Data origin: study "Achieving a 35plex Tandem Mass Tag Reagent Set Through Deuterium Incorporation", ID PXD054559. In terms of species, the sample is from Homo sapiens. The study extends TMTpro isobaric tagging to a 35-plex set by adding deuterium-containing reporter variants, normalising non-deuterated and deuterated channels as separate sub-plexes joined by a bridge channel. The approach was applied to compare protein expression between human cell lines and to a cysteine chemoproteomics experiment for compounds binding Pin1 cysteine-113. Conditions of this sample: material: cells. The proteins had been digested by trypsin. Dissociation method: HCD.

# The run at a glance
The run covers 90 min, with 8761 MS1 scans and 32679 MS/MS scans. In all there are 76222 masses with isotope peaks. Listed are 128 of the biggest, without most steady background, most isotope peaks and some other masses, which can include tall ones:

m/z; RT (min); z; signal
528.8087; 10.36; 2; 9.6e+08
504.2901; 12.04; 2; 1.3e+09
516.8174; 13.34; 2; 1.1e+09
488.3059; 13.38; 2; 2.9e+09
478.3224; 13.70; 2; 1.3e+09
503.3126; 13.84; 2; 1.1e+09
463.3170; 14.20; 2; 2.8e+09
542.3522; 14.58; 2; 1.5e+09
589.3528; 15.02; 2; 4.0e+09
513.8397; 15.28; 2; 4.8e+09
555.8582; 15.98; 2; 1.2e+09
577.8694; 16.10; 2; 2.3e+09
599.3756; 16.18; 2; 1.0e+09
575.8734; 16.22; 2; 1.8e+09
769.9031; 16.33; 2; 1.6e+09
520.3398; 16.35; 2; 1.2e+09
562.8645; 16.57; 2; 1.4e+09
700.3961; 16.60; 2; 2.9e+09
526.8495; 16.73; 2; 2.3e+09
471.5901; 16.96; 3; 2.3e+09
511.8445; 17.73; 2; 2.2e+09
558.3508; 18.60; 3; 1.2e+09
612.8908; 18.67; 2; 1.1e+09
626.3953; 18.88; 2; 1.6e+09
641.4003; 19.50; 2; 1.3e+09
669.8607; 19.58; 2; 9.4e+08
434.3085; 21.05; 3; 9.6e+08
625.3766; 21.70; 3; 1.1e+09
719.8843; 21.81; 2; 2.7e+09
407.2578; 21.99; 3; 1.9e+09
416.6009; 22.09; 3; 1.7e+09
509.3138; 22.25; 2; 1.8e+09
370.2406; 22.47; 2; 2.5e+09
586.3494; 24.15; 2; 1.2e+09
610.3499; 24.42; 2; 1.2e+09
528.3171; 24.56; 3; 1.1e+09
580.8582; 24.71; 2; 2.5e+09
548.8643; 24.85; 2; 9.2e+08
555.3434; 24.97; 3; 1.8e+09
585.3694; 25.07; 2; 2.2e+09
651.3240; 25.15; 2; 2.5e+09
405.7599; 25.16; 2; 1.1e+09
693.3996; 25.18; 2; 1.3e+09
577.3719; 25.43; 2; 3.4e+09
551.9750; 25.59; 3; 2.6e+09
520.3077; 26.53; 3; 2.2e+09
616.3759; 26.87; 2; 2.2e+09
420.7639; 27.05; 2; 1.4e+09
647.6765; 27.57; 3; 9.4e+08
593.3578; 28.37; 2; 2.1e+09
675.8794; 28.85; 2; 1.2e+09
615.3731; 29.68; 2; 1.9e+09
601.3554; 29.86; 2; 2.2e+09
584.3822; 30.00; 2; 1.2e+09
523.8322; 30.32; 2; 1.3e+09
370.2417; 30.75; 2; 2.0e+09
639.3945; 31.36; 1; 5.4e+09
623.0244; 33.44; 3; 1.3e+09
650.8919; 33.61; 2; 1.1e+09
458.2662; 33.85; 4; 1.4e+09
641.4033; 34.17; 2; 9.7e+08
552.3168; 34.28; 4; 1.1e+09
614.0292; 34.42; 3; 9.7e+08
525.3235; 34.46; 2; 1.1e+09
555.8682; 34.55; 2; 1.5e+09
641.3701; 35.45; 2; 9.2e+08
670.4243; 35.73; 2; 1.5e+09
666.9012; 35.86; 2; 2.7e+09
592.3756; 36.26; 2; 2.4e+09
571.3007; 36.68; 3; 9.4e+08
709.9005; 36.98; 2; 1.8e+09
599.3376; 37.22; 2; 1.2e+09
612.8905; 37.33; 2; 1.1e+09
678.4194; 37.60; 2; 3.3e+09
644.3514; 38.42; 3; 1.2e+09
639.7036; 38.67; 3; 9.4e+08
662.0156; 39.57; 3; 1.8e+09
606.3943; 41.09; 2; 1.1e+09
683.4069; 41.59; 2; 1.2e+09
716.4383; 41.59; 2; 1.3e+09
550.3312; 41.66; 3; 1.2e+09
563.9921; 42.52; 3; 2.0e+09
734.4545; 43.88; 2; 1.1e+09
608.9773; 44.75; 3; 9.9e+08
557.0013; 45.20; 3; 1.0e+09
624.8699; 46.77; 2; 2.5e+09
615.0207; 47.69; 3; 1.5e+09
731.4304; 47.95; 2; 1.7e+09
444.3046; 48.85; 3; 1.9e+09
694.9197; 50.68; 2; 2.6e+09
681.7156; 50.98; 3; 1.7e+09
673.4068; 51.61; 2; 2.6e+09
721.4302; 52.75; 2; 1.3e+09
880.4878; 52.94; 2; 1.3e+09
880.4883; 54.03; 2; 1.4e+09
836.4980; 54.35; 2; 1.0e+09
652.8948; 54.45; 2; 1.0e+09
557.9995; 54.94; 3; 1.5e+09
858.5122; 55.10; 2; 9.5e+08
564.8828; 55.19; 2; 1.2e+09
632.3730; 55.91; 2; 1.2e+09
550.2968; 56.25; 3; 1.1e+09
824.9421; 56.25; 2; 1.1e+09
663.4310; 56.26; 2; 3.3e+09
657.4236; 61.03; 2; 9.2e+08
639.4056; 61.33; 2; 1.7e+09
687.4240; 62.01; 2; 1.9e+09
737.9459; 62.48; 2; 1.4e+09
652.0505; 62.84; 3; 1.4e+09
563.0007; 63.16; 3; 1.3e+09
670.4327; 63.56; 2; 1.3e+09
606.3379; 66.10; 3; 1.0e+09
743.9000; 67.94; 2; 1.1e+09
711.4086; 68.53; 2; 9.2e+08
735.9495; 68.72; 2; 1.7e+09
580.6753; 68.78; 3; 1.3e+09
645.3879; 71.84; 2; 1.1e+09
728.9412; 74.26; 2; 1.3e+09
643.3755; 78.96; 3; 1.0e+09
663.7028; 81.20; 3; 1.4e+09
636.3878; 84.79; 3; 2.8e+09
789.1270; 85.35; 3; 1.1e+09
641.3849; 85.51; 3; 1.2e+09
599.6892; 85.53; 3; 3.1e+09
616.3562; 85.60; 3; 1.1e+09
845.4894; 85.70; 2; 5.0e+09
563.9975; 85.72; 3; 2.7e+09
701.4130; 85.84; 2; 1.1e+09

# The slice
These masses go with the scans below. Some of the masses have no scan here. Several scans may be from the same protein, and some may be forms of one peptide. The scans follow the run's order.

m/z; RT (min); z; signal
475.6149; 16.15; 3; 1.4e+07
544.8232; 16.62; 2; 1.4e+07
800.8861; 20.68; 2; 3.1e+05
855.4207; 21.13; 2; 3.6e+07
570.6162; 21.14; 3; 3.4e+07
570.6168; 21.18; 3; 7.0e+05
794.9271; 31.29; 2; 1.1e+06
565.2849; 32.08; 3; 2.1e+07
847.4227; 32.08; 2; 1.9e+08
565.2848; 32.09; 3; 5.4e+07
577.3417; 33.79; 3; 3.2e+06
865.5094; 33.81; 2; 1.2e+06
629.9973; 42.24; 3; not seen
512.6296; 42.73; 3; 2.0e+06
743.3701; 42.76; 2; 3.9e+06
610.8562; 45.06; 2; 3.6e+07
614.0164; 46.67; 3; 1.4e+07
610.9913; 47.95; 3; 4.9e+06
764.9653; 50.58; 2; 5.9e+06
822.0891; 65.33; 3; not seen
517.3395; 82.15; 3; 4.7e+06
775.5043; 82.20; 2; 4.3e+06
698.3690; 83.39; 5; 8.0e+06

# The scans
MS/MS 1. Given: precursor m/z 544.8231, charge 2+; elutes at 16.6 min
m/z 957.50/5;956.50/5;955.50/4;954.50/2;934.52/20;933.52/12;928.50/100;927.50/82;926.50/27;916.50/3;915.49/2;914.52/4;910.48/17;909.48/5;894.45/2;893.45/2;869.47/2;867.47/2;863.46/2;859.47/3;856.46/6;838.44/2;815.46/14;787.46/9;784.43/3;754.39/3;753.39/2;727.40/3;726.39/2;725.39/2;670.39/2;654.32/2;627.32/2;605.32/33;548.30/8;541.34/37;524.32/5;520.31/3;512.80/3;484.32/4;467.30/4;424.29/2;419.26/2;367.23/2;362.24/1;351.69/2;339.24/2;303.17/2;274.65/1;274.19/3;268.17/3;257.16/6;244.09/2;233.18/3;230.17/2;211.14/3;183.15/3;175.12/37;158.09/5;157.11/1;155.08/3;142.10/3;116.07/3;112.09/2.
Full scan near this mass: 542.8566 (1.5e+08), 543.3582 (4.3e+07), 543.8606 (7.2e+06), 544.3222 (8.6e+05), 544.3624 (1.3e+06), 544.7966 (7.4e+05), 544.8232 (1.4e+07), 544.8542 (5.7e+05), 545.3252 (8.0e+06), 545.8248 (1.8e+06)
Interpreted peaks: 175.12 (y1+), 274.19 (y2+), 484.32 (y4+), 541.34 (y5+), 670.39 (y6+), 727.40 (y7+), 362.24 (b1+), 419.26 (b2+), 548.30 (b3+), 605.32 (b4+), 815.46 (b6+), 914.52 (b7+), 157.11 (y1-H2O+), 158.09 (y1-NH3+), 257.16 (y2-NH3+), 467.30 (y4-NH3+), 524.32 (y5-NH3+), 520.31 (a3+), 787.46 (a6+), 244.09 (internal GEG), 268.17 (internal GPL), 367.23 (internal GPLV), 112.09 (immonium R-NH3)
Candidate peptides:
- [TMTpro]-GGEGPLVR (confidence 99%)

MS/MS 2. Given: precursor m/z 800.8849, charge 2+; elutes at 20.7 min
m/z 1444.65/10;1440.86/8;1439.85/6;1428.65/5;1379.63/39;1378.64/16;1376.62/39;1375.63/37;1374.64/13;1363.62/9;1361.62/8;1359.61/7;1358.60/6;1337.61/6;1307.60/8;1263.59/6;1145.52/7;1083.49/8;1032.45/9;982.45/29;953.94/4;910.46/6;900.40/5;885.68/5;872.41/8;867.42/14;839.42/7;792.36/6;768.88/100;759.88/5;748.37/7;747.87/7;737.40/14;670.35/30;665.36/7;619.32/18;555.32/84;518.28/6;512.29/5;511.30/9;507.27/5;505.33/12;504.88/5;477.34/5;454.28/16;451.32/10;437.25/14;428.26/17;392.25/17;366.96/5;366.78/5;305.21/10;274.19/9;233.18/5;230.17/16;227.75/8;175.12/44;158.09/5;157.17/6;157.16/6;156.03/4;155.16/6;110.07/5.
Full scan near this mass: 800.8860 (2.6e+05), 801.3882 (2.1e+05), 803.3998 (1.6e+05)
Interpreted peaks: 175.12 (y1+), 274.19 (y2+), 518.28 (y4+), 619.32 (y5+), 392.25 (b1+), 505.33 (b2+), 665.36 (b3+), 867.42 (b5+), 982.45 (b6+), 1083.49 (b7+), 158.09 (y1-NH3+), 454.28 (y4-CH4SO+), 555.32 (y5-CH4SO+), 670.35 (y6-CH4SO+), 872.41 (y8-CH4SO+), 1032.45 (y9-CH4SO+), 1145.52 (y10-CH4SO+), 1263.59 (b9-CH4SO+), 477.34 (a2+), 839.42 (a5+), 768.88 (precursor-CH4SO++), 305.21 (cleaved tag)
Candidate peptides:
- [TMTpro]-SLC[Carbamidomethyl]SDDTPM[Oxidation]VR (confidence 99%)

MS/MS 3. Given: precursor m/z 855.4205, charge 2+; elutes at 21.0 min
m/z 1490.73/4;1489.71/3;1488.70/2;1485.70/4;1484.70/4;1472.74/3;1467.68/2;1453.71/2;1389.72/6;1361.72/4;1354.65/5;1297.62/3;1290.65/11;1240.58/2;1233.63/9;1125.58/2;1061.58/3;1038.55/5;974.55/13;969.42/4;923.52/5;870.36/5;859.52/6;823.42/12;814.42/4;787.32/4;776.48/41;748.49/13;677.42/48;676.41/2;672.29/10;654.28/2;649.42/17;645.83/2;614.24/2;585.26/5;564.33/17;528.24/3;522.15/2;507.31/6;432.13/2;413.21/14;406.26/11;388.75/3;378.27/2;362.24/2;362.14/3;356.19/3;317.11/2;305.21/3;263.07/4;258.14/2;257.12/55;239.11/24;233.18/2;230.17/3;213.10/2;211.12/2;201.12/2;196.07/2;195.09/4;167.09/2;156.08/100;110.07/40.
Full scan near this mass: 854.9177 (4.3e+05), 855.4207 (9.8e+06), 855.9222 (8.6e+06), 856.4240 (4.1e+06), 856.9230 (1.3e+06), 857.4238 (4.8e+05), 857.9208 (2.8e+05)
Interpreted peaks: 156.08 (y1+), 257.12 (y2+), 356.19 (y3+), 413.21 (y4+), 528.24 (y5+), 585.26 (y6+), 672.29 (y7+), 787.32 (y8+), 406.26 (b1+), 507.31 (b2+), 564.33 (b3+), 677.42 (b4+), 776.48 (b5+), 923.52 (b6+), 1038.55 (b7+), 1125.58 (b8+), 1297.62 (b10+), 1354.65 (b11+), 1453.71 (b12+), 239.11 (y2-H2O+), 654.28 (y7-H2O+), 870.36 (y9-CH4SO+), 969.42 (y10-CH4SO+), 1240.58 (y13-CH4SO+), 859.52 (b6-CH4SO+), 974.55 (b7-CH4SO+), 1061.58 (b8-CH4SO+), 1233.63 (b10-CH4SO+), 1290.65 (b11-CH4SO+), 1389.72 (b12-CH4SO+), 378.27 (a1+), 649.42 (a4+), 748.49 (a5+), 823.42 (precursor-CH4SO++), 201.12 (internal VT), 258.14 (internal GVT), 263.07 (internal M[Oxidation]D), 317.11 (internal SGDG), 362.14 (internal VM[Oxidation]D), 110.07 (immonium H), 305.21 (cleaved tag)
Candidate peptides:
- [TMTpro]-TTGIVM[Oxidation]DSGDGVTH (confidence 99%)

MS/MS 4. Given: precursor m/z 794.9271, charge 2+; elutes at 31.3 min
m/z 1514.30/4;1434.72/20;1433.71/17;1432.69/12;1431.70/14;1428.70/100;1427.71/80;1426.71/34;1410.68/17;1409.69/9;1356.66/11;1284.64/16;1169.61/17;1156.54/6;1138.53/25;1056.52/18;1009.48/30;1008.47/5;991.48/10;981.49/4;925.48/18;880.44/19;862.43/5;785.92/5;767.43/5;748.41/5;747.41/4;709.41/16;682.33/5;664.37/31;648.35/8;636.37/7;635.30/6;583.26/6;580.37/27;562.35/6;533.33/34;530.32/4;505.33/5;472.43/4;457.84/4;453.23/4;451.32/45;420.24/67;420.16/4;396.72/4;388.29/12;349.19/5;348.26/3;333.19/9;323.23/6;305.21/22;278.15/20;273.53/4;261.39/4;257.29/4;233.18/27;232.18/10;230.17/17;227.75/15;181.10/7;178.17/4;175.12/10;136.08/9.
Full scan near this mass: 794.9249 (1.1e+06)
Interpreted peaks: 451.32 (y1+), 580.37 (y2+), 709.41 (y3+), 925.48 (y5+), 1056.52 (y6+), 1169.61 (y7+), 420.24 (b1+), 533.33 (b2+), 664.37 (b3+), 880.44 (b5+), 1009.48 (b6+), 1138.53 (b7+), 562.35 (y2-H2O+), 862.43 (b5-H2O+), 991.48 (b6-H2O+), 505.33 (a2+), 636.37 (a3+), 981.49 (a6+), 785.92 (precursor-H2O++), 305.21 (cleaved tag)
Candidate peptides:
- [TMTpro]-DLMESEEK[TMTpro] (confidence 99%)

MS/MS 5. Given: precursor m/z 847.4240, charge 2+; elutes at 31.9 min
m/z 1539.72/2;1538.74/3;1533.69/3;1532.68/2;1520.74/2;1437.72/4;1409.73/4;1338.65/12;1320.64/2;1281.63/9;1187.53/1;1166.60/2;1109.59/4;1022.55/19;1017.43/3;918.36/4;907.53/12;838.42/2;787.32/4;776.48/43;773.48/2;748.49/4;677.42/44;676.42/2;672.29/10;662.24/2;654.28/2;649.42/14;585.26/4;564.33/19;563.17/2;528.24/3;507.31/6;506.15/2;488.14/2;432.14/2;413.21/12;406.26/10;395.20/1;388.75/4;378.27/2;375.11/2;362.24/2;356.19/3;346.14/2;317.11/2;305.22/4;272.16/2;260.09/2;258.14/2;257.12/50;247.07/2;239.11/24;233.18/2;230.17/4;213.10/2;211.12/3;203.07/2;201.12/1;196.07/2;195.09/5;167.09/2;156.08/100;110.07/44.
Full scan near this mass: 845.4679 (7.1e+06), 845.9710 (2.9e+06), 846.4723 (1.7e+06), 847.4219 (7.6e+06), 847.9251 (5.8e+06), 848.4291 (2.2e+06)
Against scan 3, this peptide measures about 15.99 Da lighter. Recurring here: scan 3's y1+, y2+, y3+, y4+, y5+, y6+, y7+ and y8+. Moved by the same mass: scan 3's b6+ to 907.53, b7+ to 1022.55, b8+ to 1109.59, b10+ to 1281.63, b11+ to 1338.65.
Interpreted peaks: 156.08 (y1+), 257.12 (y2+), 356.19 (y3+), 413.21 (y4+), 528.24 (y5+), 585.26 (y6+), 672.29 (y7+), 787.32 (y8+), 918.36 (y9+), 1017.43 (y10+), 1187.53 (y12+), 406.26 (b1+), 507.31 (b2+), 564.33 (b3+), 677.42 (b4+), 776.48 (b5+), 907.53 (b6+), 1022.55 (b7+), 1109.59 (b8+), 1166.60 (b9+), 1281.63 (b10+), 1338.65 (b11+), 1437.72 (b12+), 239.11 (y2-H2O+), 395.20 (y4-H2O+), 654.28 (y7-H2O+), 1320.64 (b11-H2O+), 1520.74 (b13-H2O+), 378.27 (a1+), 649.42 (a4+), 748.49 (a5+), 1409.73 (a12+), 838.42 (precursor-H2O++), 201.12 (internal VT), 203.07 (internal DS), 247.07 (internal MD), 258.14 (internal GVT), 260.09 (internal DSG), 272.16 (internal TGI), 317.11 (internal SGDG), 346.14 (internal VMD), 375.11 (internal DSGD), 110.07 (immonium H), 305.22 (cleaved tag)
Candidate peptides:
- [TMTpro]-TTGIVMDSGDGVTH (confidence 99%)

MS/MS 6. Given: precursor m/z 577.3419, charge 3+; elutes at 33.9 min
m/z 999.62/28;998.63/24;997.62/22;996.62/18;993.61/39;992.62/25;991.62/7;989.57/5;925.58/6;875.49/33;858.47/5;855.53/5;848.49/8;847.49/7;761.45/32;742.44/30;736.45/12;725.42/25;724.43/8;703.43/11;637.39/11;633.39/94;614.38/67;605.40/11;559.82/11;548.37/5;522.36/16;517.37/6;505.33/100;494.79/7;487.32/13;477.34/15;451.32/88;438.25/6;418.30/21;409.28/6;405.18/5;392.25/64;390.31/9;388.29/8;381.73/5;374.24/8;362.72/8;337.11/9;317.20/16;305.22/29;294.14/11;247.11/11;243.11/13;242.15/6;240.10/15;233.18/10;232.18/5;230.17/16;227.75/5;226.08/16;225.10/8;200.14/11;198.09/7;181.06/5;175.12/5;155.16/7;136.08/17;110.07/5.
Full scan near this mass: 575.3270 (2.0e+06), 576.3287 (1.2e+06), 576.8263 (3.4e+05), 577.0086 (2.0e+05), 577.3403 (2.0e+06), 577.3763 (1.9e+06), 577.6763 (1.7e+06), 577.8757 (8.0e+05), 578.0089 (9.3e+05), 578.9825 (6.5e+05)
Interpreted peaks: 451.32 (y1+), 614.38 (y2+), 742.44 (y3+), 855.53 (y4+), 392.25 (b1+), 505.33 (b2+), 633.39 (b3+), 761.45 (b4+), 875.49 (b5+), 724.43 (y3-H2O+), 725.42 (y3-NH3+), 487.32 (b2-H2O+), 858.47 (b5-NH3+), 477.34 (a2+), 605.40 (a3+), 847.49 (a5+), 242.15 (internal IQ), 243.11 (internal QN), 136.08 (immonium Y), 305.22 (cleaved tag), 848.49 (a5+ isotope)
Candidate peptides:
- [TMTpro]-SIQQNIQYK[TMTpro] (confidence 99%)

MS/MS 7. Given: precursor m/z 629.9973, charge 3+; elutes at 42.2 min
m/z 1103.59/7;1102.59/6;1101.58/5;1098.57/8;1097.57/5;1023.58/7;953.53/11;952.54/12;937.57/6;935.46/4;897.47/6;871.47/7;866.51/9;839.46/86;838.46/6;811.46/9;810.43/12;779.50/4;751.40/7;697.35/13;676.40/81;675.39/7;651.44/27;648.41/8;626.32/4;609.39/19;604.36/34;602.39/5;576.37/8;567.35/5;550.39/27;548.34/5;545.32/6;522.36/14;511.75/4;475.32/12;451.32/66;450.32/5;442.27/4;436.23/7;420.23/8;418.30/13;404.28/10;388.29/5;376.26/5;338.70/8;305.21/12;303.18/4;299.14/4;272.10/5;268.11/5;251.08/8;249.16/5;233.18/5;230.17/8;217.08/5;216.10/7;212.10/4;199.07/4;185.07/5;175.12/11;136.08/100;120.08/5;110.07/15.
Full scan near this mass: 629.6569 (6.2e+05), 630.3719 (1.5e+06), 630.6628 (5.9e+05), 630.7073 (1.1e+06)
Interpreted peaks: 175.12 (y1+), 626.32 (y4+), 697.35 (y5+), 810.43 (y6+), 404.28 (b1+), 567.35 (b2+), 897.47 (b6-H2O+), 110.07 (immonium H), 136.08 (immonium Y), 305.21 (cleaved tag)
Candidate peptides:
- [TMTpro]-VYSSSSYLAQHWR (confidence 99%)

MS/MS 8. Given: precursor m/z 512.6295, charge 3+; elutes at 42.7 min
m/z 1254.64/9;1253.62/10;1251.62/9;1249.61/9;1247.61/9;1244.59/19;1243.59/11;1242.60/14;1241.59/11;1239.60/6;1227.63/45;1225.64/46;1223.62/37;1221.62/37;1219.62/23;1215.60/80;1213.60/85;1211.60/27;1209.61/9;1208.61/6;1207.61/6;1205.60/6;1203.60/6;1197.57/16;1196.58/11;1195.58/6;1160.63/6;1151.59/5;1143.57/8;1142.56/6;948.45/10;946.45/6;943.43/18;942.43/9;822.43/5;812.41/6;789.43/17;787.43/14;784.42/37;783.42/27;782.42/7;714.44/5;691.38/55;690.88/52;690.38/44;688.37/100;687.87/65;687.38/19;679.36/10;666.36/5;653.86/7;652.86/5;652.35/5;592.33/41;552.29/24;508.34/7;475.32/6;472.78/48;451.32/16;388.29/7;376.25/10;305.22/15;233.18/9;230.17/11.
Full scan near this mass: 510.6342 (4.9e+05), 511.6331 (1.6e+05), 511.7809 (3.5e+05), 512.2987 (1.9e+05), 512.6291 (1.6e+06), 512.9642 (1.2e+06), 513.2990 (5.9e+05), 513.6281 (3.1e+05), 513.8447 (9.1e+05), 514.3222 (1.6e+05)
Interpreted peaks: no assignments
Candidate peptides: no confident match

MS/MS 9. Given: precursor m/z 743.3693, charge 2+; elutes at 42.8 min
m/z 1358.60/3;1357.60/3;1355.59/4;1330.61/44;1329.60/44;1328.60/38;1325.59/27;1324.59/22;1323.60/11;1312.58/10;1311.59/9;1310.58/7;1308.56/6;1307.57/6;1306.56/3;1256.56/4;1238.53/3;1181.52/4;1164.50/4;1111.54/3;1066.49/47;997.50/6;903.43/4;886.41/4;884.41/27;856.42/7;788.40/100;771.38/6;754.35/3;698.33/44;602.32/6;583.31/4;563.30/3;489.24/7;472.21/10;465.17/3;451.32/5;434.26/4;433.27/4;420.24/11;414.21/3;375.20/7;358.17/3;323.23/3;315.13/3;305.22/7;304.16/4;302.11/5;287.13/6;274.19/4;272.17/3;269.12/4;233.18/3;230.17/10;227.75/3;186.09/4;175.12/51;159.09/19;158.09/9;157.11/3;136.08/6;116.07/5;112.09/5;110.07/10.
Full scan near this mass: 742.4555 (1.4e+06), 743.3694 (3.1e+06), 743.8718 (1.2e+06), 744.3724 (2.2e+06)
Interpreted peaks: 175.12 (y1+), 304.16 (y2+), 375.20 (y3+), 489.24 (y4+), 602.32 (y5+), 788.40 (y6+), 903.43 (y7+), 1066.49 (y8+), 420.24 (b1+), 583.31 (b2+), 698.33 (b3+), 884.41 (b4+), 997.50 (b5+), 1111.54 (b6+), 157.11 (y1-H2O+), 158.09 (y1-NH3+), 287.13 (y2-NH3+), 358.17 (y3-NH3+), 472.21 (y4-NH3+), 771.38 (y6-NH3+), 886.41 (y7-NH3+), 856.42 (a4+), 186.09 (internal NA), 302.11 (internal DW), 315.13 (internal NAE), 414.21 (internal WIN), 465.17 (internal YDW), 112.09 (immonium R-NH3), 136.08 (immonium Y), 159.09 (immonium W), 305.22 (cleaved tag)
Candidate peptides:
- [TMTpro]-DYDWINAER (confidence 99%)

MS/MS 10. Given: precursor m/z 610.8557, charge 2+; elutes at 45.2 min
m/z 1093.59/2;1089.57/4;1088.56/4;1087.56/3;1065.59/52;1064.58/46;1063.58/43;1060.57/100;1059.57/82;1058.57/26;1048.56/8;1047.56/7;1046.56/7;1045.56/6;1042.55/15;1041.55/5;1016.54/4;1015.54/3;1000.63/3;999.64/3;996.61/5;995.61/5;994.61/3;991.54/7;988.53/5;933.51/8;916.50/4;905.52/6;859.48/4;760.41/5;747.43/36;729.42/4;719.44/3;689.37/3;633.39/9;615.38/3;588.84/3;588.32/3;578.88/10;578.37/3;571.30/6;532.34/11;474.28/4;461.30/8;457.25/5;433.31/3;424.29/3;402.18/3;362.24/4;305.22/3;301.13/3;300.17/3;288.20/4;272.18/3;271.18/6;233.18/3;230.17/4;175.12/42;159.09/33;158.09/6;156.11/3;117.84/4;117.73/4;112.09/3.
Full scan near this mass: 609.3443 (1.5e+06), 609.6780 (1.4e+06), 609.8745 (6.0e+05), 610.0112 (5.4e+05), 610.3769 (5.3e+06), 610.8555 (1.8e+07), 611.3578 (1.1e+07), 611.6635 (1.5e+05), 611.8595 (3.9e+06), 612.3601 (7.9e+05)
Interpreted peaks: 175.12 (y1+), 288.20 (y2+), 474.28 (y3+), 588.32 (y4+), 689.37 (y5+), 760.41 (y6+), 859.48 (y7+), 362.24 (b1+), 461.30 (b2+), 532.34 (b3+), 633.39 (b4+), 747.43 (b5+), 933.51 (b6+), 158.09 (y1-NH3+), 271.18 (y2-NH3+), 457.25 (y3-NH3+), 571.30 (y4-NH3+), 615.38 (b4-H2O+), 729.42 (b5-H2O+), 433.31 (a2+), 719.44 (a5+), 905.52 (a6+), 402.18 (internal TNW), 112.09 (immonium R-NH3), 159.09 (immonium W), 305.22 (cleaved tag)
Candidate peptides:
- [TMTpro]-GVATNWLR (confidence 99%)

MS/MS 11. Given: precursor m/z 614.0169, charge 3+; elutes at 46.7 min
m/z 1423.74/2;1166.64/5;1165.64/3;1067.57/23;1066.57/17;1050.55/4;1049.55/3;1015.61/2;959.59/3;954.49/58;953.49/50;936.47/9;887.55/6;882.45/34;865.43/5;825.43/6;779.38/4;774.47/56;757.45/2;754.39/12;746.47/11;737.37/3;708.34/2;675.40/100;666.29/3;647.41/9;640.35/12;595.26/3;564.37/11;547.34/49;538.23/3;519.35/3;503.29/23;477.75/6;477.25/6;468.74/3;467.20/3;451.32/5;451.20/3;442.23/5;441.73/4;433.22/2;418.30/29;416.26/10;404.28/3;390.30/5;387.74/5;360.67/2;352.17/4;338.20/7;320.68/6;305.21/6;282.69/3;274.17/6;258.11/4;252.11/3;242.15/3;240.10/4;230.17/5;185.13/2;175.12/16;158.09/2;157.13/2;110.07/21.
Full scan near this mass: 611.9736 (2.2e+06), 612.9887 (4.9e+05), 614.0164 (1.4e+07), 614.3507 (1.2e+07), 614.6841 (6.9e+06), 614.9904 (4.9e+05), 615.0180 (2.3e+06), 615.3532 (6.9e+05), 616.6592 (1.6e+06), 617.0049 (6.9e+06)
Interpreted peaks: 175.12 (y1+), 416.26 (y4+), 503.29 (y5+), 640.35 (y6+), 320.68 (y6++), 754.39 (y7+), 825.43 (y8+), 882.45 (y9+), 441.73 (y9++), 953.49 (y10+), 477.25 (y10++), 1066.57 (y11+), 1165.64 (y12+), 418.30 (b1+), 547.34 (b2+), 675.40 (b3+), 774.47 (b4+), 887.55 (b5+), 1015.61 (b7+), 158.09 (y1-NH3+), 737.37 (y7-NH3+), 865.43 (y9-NH3+), 433.22 (y9-NH3++), 936.47 (y10-NH3+), 468.74 (y10-NH3++), 1049.55 (y11-NH3+), 757.45 (b4-NH3+), 390.30 (a1+), 519.35 (a2+), 647.41 (a3+), 746.47 (a4+), 157.13 (internal IA-CO), 185.13 (internal IA), 240.10 (internal EQ-H2O), 242.15 (internal IAG), 252.11 (internal NH), 258.11 (internal EQ), 110.07 (immonium H), 305.21 (cleaved tag), 477.75 (y10++ isotope), 954.49 (y10+ isotope), 1050.55 (y11-NH3+ isotope)
Candidate peptides:
- [TMTpro]-LEQVIAGANHSGAIR (confidence 99%)

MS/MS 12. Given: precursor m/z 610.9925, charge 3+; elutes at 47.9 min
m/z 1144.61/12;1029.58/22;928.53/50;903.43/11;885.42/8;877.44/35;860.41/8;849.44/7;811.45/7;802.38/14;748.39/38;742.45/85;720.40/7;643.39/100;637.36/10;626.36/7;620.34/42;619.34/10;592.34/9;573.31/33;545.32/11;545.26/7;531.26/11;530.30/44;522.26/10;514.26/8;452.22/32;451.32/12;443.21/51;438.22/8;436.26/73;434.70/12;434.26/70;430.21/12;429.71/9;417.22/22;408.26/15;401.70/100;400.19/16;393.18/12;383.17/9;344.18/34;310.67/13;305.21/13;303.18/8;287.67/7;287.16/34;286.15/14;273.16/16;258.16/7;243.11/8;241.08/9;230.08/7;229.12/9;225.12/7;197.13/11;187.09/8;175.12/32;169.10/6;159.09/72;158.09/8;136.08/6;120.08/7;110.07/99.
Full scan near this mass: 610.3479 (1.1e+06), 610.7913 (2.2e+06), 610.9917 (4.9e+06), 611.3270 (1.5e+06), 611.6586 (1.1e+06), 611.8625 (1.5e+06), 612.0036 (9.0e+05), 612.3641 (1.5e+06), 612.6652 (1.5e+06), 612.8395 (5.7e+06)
Interpreted peaks: 175.12 (y1+), 303.18 (y2+), 417.22 (y3+), 530.30 (y4+), 643.39 (y5+), 742.45 (y6+), 928.53 (y7+), 1029.58 (y8+), 1144.61 (y9+), 436.26 (b1+), 573.31 (b2+), 287.16 (b2++), 344.18 (b3++), 802.38 (b4+), 401.70 (b4++), 903.43 (b5+), 452.22 (b5++), 545.26 (b6++), 158.09 (y1-NH3+), 286.15 (y2-NH3+), 400.19 (y3-NH3+), 626.36 (y5-NH3+), 393.18 (b4-NH3++), 885.42 (b5-H2O+), 443.21 (b5-H2O++), 408.26 (a1+), 545.32 (a2+), 230.08 (internal ND), 243.11 (internal NQ), 110.07 (immonium H), 159.09 (immonium W), 305.21 (cleaved tag)
Candidate peptides:
- [TMTpro]-MHNDTWVLLNQR (confidence 99%)

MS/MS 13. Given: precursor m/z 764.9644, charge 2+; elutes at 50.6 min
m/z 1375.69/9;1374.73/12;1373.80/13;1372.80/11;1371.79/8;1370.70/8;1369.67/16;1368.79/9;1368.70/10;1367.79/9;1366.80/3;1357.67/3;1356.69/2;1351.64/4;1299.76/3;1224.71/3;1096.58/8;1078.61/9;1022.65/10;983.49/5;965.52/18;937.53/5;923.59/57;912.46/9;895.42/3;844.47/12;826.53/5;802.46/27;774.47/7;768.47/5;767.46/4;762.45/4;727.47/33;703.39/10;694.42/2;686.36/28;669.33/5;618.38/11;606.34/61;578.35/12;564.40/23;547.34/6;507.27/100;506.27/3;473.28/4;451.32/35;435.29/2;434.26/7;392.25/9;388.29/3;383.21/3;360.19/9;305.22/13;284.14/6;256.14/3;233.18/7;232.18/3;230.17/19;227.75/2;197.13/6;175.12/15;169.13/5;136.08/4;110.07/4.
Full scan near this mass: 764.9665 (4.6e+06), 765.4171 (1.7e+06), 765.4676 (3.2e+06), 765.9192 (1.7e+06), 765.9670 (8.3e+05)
Interpreted peaks: 451.32 (y1+), 564.40 (y2+), 727.47 (y3+), 826.53 (y4+), 923.59 (y5+), 1022.65 (y6+), 392.25 (b1+), 507.27 (b2+), 606.34 (b3+), 703.39 (b4+), 802.46 (b5+), 965.52 (b6+), 1078.61 (b7+), 578.35 (a3+), 774.47 (a5+), 937.53 (a6+), 169.13 (internal VP-CO), 197.13 (internal VP), 360.19 (internal PVY), 473.28 (internal PVYL), 136.08 (immonium Y), 305.22 (cleaved tag)
Candidate peptides:
- [TMTpro]-SDVPVYLK[TMTpro] (confidence 99%)
Probably mixed in: [TMTpro]-ELAPEPWVER [z=2] - 175.12 (y1+), 547.34 (b2+), 618.38 (b3+), 686.36 (y5+), 844.47 (b5+), 912.46 (y7+), 983.49 (y8+), 1096.58 (y9+)

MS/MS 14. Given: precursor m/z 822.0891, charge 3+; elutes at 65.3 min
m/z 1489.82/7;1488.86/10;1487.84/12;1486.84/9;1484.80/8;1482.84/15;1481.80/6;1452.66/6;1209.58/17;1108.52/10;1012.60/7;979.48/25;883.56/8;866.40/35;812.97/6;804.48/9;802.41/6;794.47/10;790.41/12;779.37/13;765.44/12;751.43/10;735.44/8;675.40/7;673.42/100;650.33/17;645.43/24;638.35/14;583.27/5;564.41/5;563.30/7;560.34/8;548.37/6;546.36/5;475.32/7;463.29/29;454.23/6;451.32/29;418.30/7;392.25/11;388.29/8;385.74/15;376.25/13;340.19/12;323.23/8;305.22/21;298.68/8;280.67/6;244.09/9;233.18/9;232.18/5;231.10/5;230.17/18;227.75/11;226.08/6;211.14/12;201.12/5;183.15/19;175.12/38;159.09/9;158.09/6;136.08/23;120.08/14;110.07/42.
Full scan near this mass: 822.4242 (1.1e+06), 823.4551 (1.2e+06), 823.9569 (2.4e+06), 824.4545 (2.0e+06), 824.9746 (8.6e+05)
Interpreted peaks: 175.12 (y1+), 563.30 (y5+), 650.33 (y6+), 779.37 (y7+), 866.40 (y8+), 979.48 (y9+), 1108.52 (y10+), 1209.58 (y11+), 1452.66 (y13+), 392.25 (b1+), 463.29 (b2+), 560.34 (b3+), 673.42 (b4+), 883.56 (b6+), 1012.60 (b7+), 158.09 (y1-NH3+), 645.43 (a4+), 340.19 (internal PLE), 454.23 (internal PLEN), 583.27 (internal PLENE), 305.22 (cleaved tag)
Candidate peptides:
- [TMTpro]-SAPLPLENETEISESGMTVR (confidence 99%)

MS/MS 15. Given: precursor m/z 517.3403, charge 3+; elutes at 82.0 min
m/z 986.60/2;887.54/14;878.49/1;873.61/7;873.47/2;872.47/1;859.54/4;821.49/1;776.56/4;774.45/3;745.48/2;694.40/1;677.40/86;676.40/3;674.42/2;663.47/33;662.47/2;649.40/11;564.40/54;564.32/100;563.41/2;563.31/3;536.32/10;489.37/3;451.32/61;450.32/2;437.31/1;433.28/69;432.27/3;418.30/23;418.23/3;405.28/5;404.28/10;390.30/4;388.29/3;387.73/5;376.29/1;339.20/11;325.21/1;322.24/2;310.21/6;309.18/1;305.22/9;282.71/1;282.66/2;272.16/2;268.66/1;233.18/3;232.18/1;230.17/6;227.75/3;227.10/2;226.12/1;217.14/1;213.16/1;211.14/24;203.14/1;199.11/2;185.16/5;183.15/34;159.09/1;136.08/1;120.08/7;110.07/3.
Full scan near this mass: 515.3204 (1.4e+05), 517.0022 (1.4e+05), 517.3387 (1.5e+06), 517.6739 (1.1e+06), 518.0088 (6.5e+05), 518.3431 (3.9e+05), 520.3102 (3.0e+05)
Interpreted peaks: 451.32 (y1+), 564.40 (y2+), 282.71 (y2++), 663.47 (y3+), 776.56 (y4+), 873.61 (y5+), 437.31 (y5++), 433.28 (b1+), 564.32 (b2+), 677.40 (b3+), 774.45 (b4+), 887.54 (b5+), 986.60 (b6+), 405.28 (a1+), 536.32 (a2+), 649.40 (a3+), 859.54 (a5+), 183.15 (internal LP-CO), 185.16 (internal IV-CO), 211.14 (internal LP), 213.16 (internal IV), 310.21 (internal PIV), 305.22 (cleaved tag)
Candidate peptides:
- [TMTpro]-QMLPIVLK[TMTpro] (confidence 99%)

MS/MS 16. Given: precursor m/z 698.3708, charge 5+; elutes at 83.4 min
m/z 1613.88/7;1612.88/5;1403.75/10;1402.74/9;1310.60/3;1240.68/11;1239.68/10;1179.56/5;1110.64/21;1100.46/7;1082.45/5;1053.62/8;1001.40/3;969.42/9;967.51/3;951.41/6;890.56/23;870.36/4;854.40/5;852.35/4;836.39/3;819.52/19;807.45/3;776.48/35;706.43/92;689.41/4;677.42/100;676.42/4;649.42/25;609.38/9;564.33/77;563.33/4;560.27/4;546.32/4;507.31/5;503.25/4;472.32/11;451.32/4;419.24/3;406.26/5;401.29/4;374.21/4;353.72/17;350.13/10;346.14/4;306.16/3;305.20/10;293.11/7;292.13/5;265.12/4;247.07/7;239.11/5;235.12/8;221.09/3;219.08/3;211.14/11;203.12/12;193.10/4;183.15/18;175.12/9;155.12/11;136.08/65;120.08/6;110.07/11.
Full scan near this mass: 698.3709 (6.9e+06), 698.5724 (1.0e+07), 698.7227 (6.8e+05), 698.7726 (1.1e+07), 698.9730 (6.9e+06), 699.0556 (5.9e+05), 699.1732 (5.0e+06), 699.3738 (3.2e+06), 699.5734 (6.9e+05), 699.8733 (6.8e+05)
Against scan 5, this peptide measures about 1793.98 Da heavier. Recurring here: that scan's b1+, b2+, b3+, b4+ and b5+.
Interpreted peaks: 175.12 (y1+), 401.29 (y3+), 472.32 (y4+), 609.38 (y5+), 305.20 (y5++), 706.43 (y6+), 353.72 (y6++), 819.52 (y7+), 890.56 (y8+), 1053.62 (y9+), 1110.64 (y10+), 1239.68 (y11+), 1402.74 (y12+), 1612.88 (y14+), 406.26 (b1+), 507.31 (b2+), 564.33 (b3+), 677.42 (b4+), 776.48 (b5+), 689.41 (y6-NH3+), 546.32 (b3-H2O+), 649.42 (a4+), 183.15 (internal PI-CO), 193.10 (internal GY-CO), 211.14 (internal PI), 219.08 (internal MD-CO), 221.09 (internal GY), 235.12 (internal PH), 239.11 (internal TH), 247.07 (internal MD), 265.12 (internal YE-CO), 292.13 (internal GYA), 293.11 (internal YE), 306.16 (internal PHA), 346.14 (internal VMD), 350.13 (internal YEG), 374.21 (internal PIY), 419.24 (internal ALPH), 503.25 (internal PIYE), 560.27 (internal PIYEG), 110.07 (immonium H), 136.08 (immonium Y), 1240.68 (y11+ isotope), 1403.75 (y12+ isotope), 1613.88 (y14+ isotope)
Candidate peptides:
- [TMTpro]-TTGIVMDSGDGVTHTVPIYEGYALPHAILR (confidence 99%)

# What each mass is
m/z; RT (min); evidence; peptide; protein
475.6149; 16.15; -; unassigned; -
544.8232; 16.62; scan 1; [TMTpro]-GGEGPLVR; ITPR3
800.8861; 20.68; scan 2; [TMTpro]-SLC[Carbamidomethyl]SDDTPM[Oxidation]VR; PPP2R1B
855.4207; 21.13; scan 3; [TMTpro]-TTGIVM[Oxidation]DSGDGVTH; ACTB (or a close relative)
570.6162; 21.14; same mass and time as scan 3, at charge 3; [TMTpro]-TTGIVM[Oxidation]DSGDGVTH; ACTB (or a close relative)
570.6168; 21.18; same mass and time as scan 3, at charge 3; [TMTpro]-TTGIVM[Oxidation]DSGDGVTH; ACTB (or a close relative)
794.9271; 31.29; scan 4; [TMTpro]-DLMESEEK[TMTpro]; ITPR3
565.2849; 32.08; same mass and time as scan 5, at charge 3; [TMTpro]-TTGIVMDSGDGVTH; ACTB (or a close relative)
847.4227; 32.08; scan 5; [TMTpro]-TTGIVMDSGDGVTH; ACTB (or a close relative)
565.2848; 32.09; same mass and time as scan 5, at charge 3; [TMTpro]-TTGIVMDSGDGVTH; ACTB (or a close relative)
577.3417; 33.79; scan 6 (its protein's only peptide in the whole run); [TMTpro]-SIQQNIQYK[TMTpro]; NR1D1 (or a close relative) (rests on one peptide)
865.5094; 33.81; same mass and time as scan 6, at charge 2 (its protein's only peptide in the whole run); [TMTpro]-SIQQNIQYK[TMTpro]; NR1D1 (or a close relative) (rests on one peptide)
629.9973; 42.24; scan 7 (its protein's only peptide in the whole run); [TMTpro]-VYSSSSYLAQHWR; ZNF766 (rests on one peptide)
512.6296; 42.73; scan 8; unassigned; -
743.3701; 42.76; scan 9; [TMTpro]-DYDWINAER; SMC2
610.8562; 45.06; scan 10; [TMTpro]-GVATNWLR; POR
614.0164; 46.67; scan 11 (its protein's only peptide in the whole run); [TMTpro]-LEQVIAGANHSGAIR; PNMA1 (rests on one peptide)
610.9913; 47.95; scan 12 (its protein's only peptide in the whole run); [TMTpro]-MHNDTWVLLNQR; APOBEC3G (rests on one peptide)
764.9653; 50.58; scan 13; [TMTpro]-SDVPVYLK[TMTpro]; CEP170
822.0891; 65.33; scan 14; [TMTpro]-SAPLPLENETEISESGMTVR; CEP170
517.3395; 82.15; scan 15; [TMTpro]-QMLPIVLK[TMTpro]; PPP2R1B
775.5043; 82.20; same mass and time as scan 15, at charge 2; [TMTpro]-QMLPIVLK[TMTpro]; PPP2R1B
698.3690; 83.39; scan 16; [TMTpro]-TTGIVMDSGDGVTHTVPIYEGYALPHAILR; ACTB (or a close relative)

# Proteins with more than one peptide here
- Scans 1 and 4: 2 peptides of Inositol 1,4,5-trisphosphate-gated calcium channel ITPR3 (ITPR3, Q14573). These scans cover residues 530-537 and 1653-1660 of its 2671 residues.
- Scans 2 and 15: 2 peptides of Serine/threonine-protein phosphatase 2A 65 kDa regulatory subunit A beta isoform (PPP2R1B, P30154). These scans cover residues 184-194 and 532-539 of its 601 residues.
- Scans 3, 5 and 16: 2 peptides of Actin, cytoplasmic 1 (ACTB, P60709). These scans cover residues 148-177 of its 375 residues. Each could also come from a close relative.
- Scans 13 and 14: 2 peptides of Centrosomal protein of 170 kDa (CEP170, Q5SW79). These scans cover residues 359-366 and 607-626 of its 1584 residues.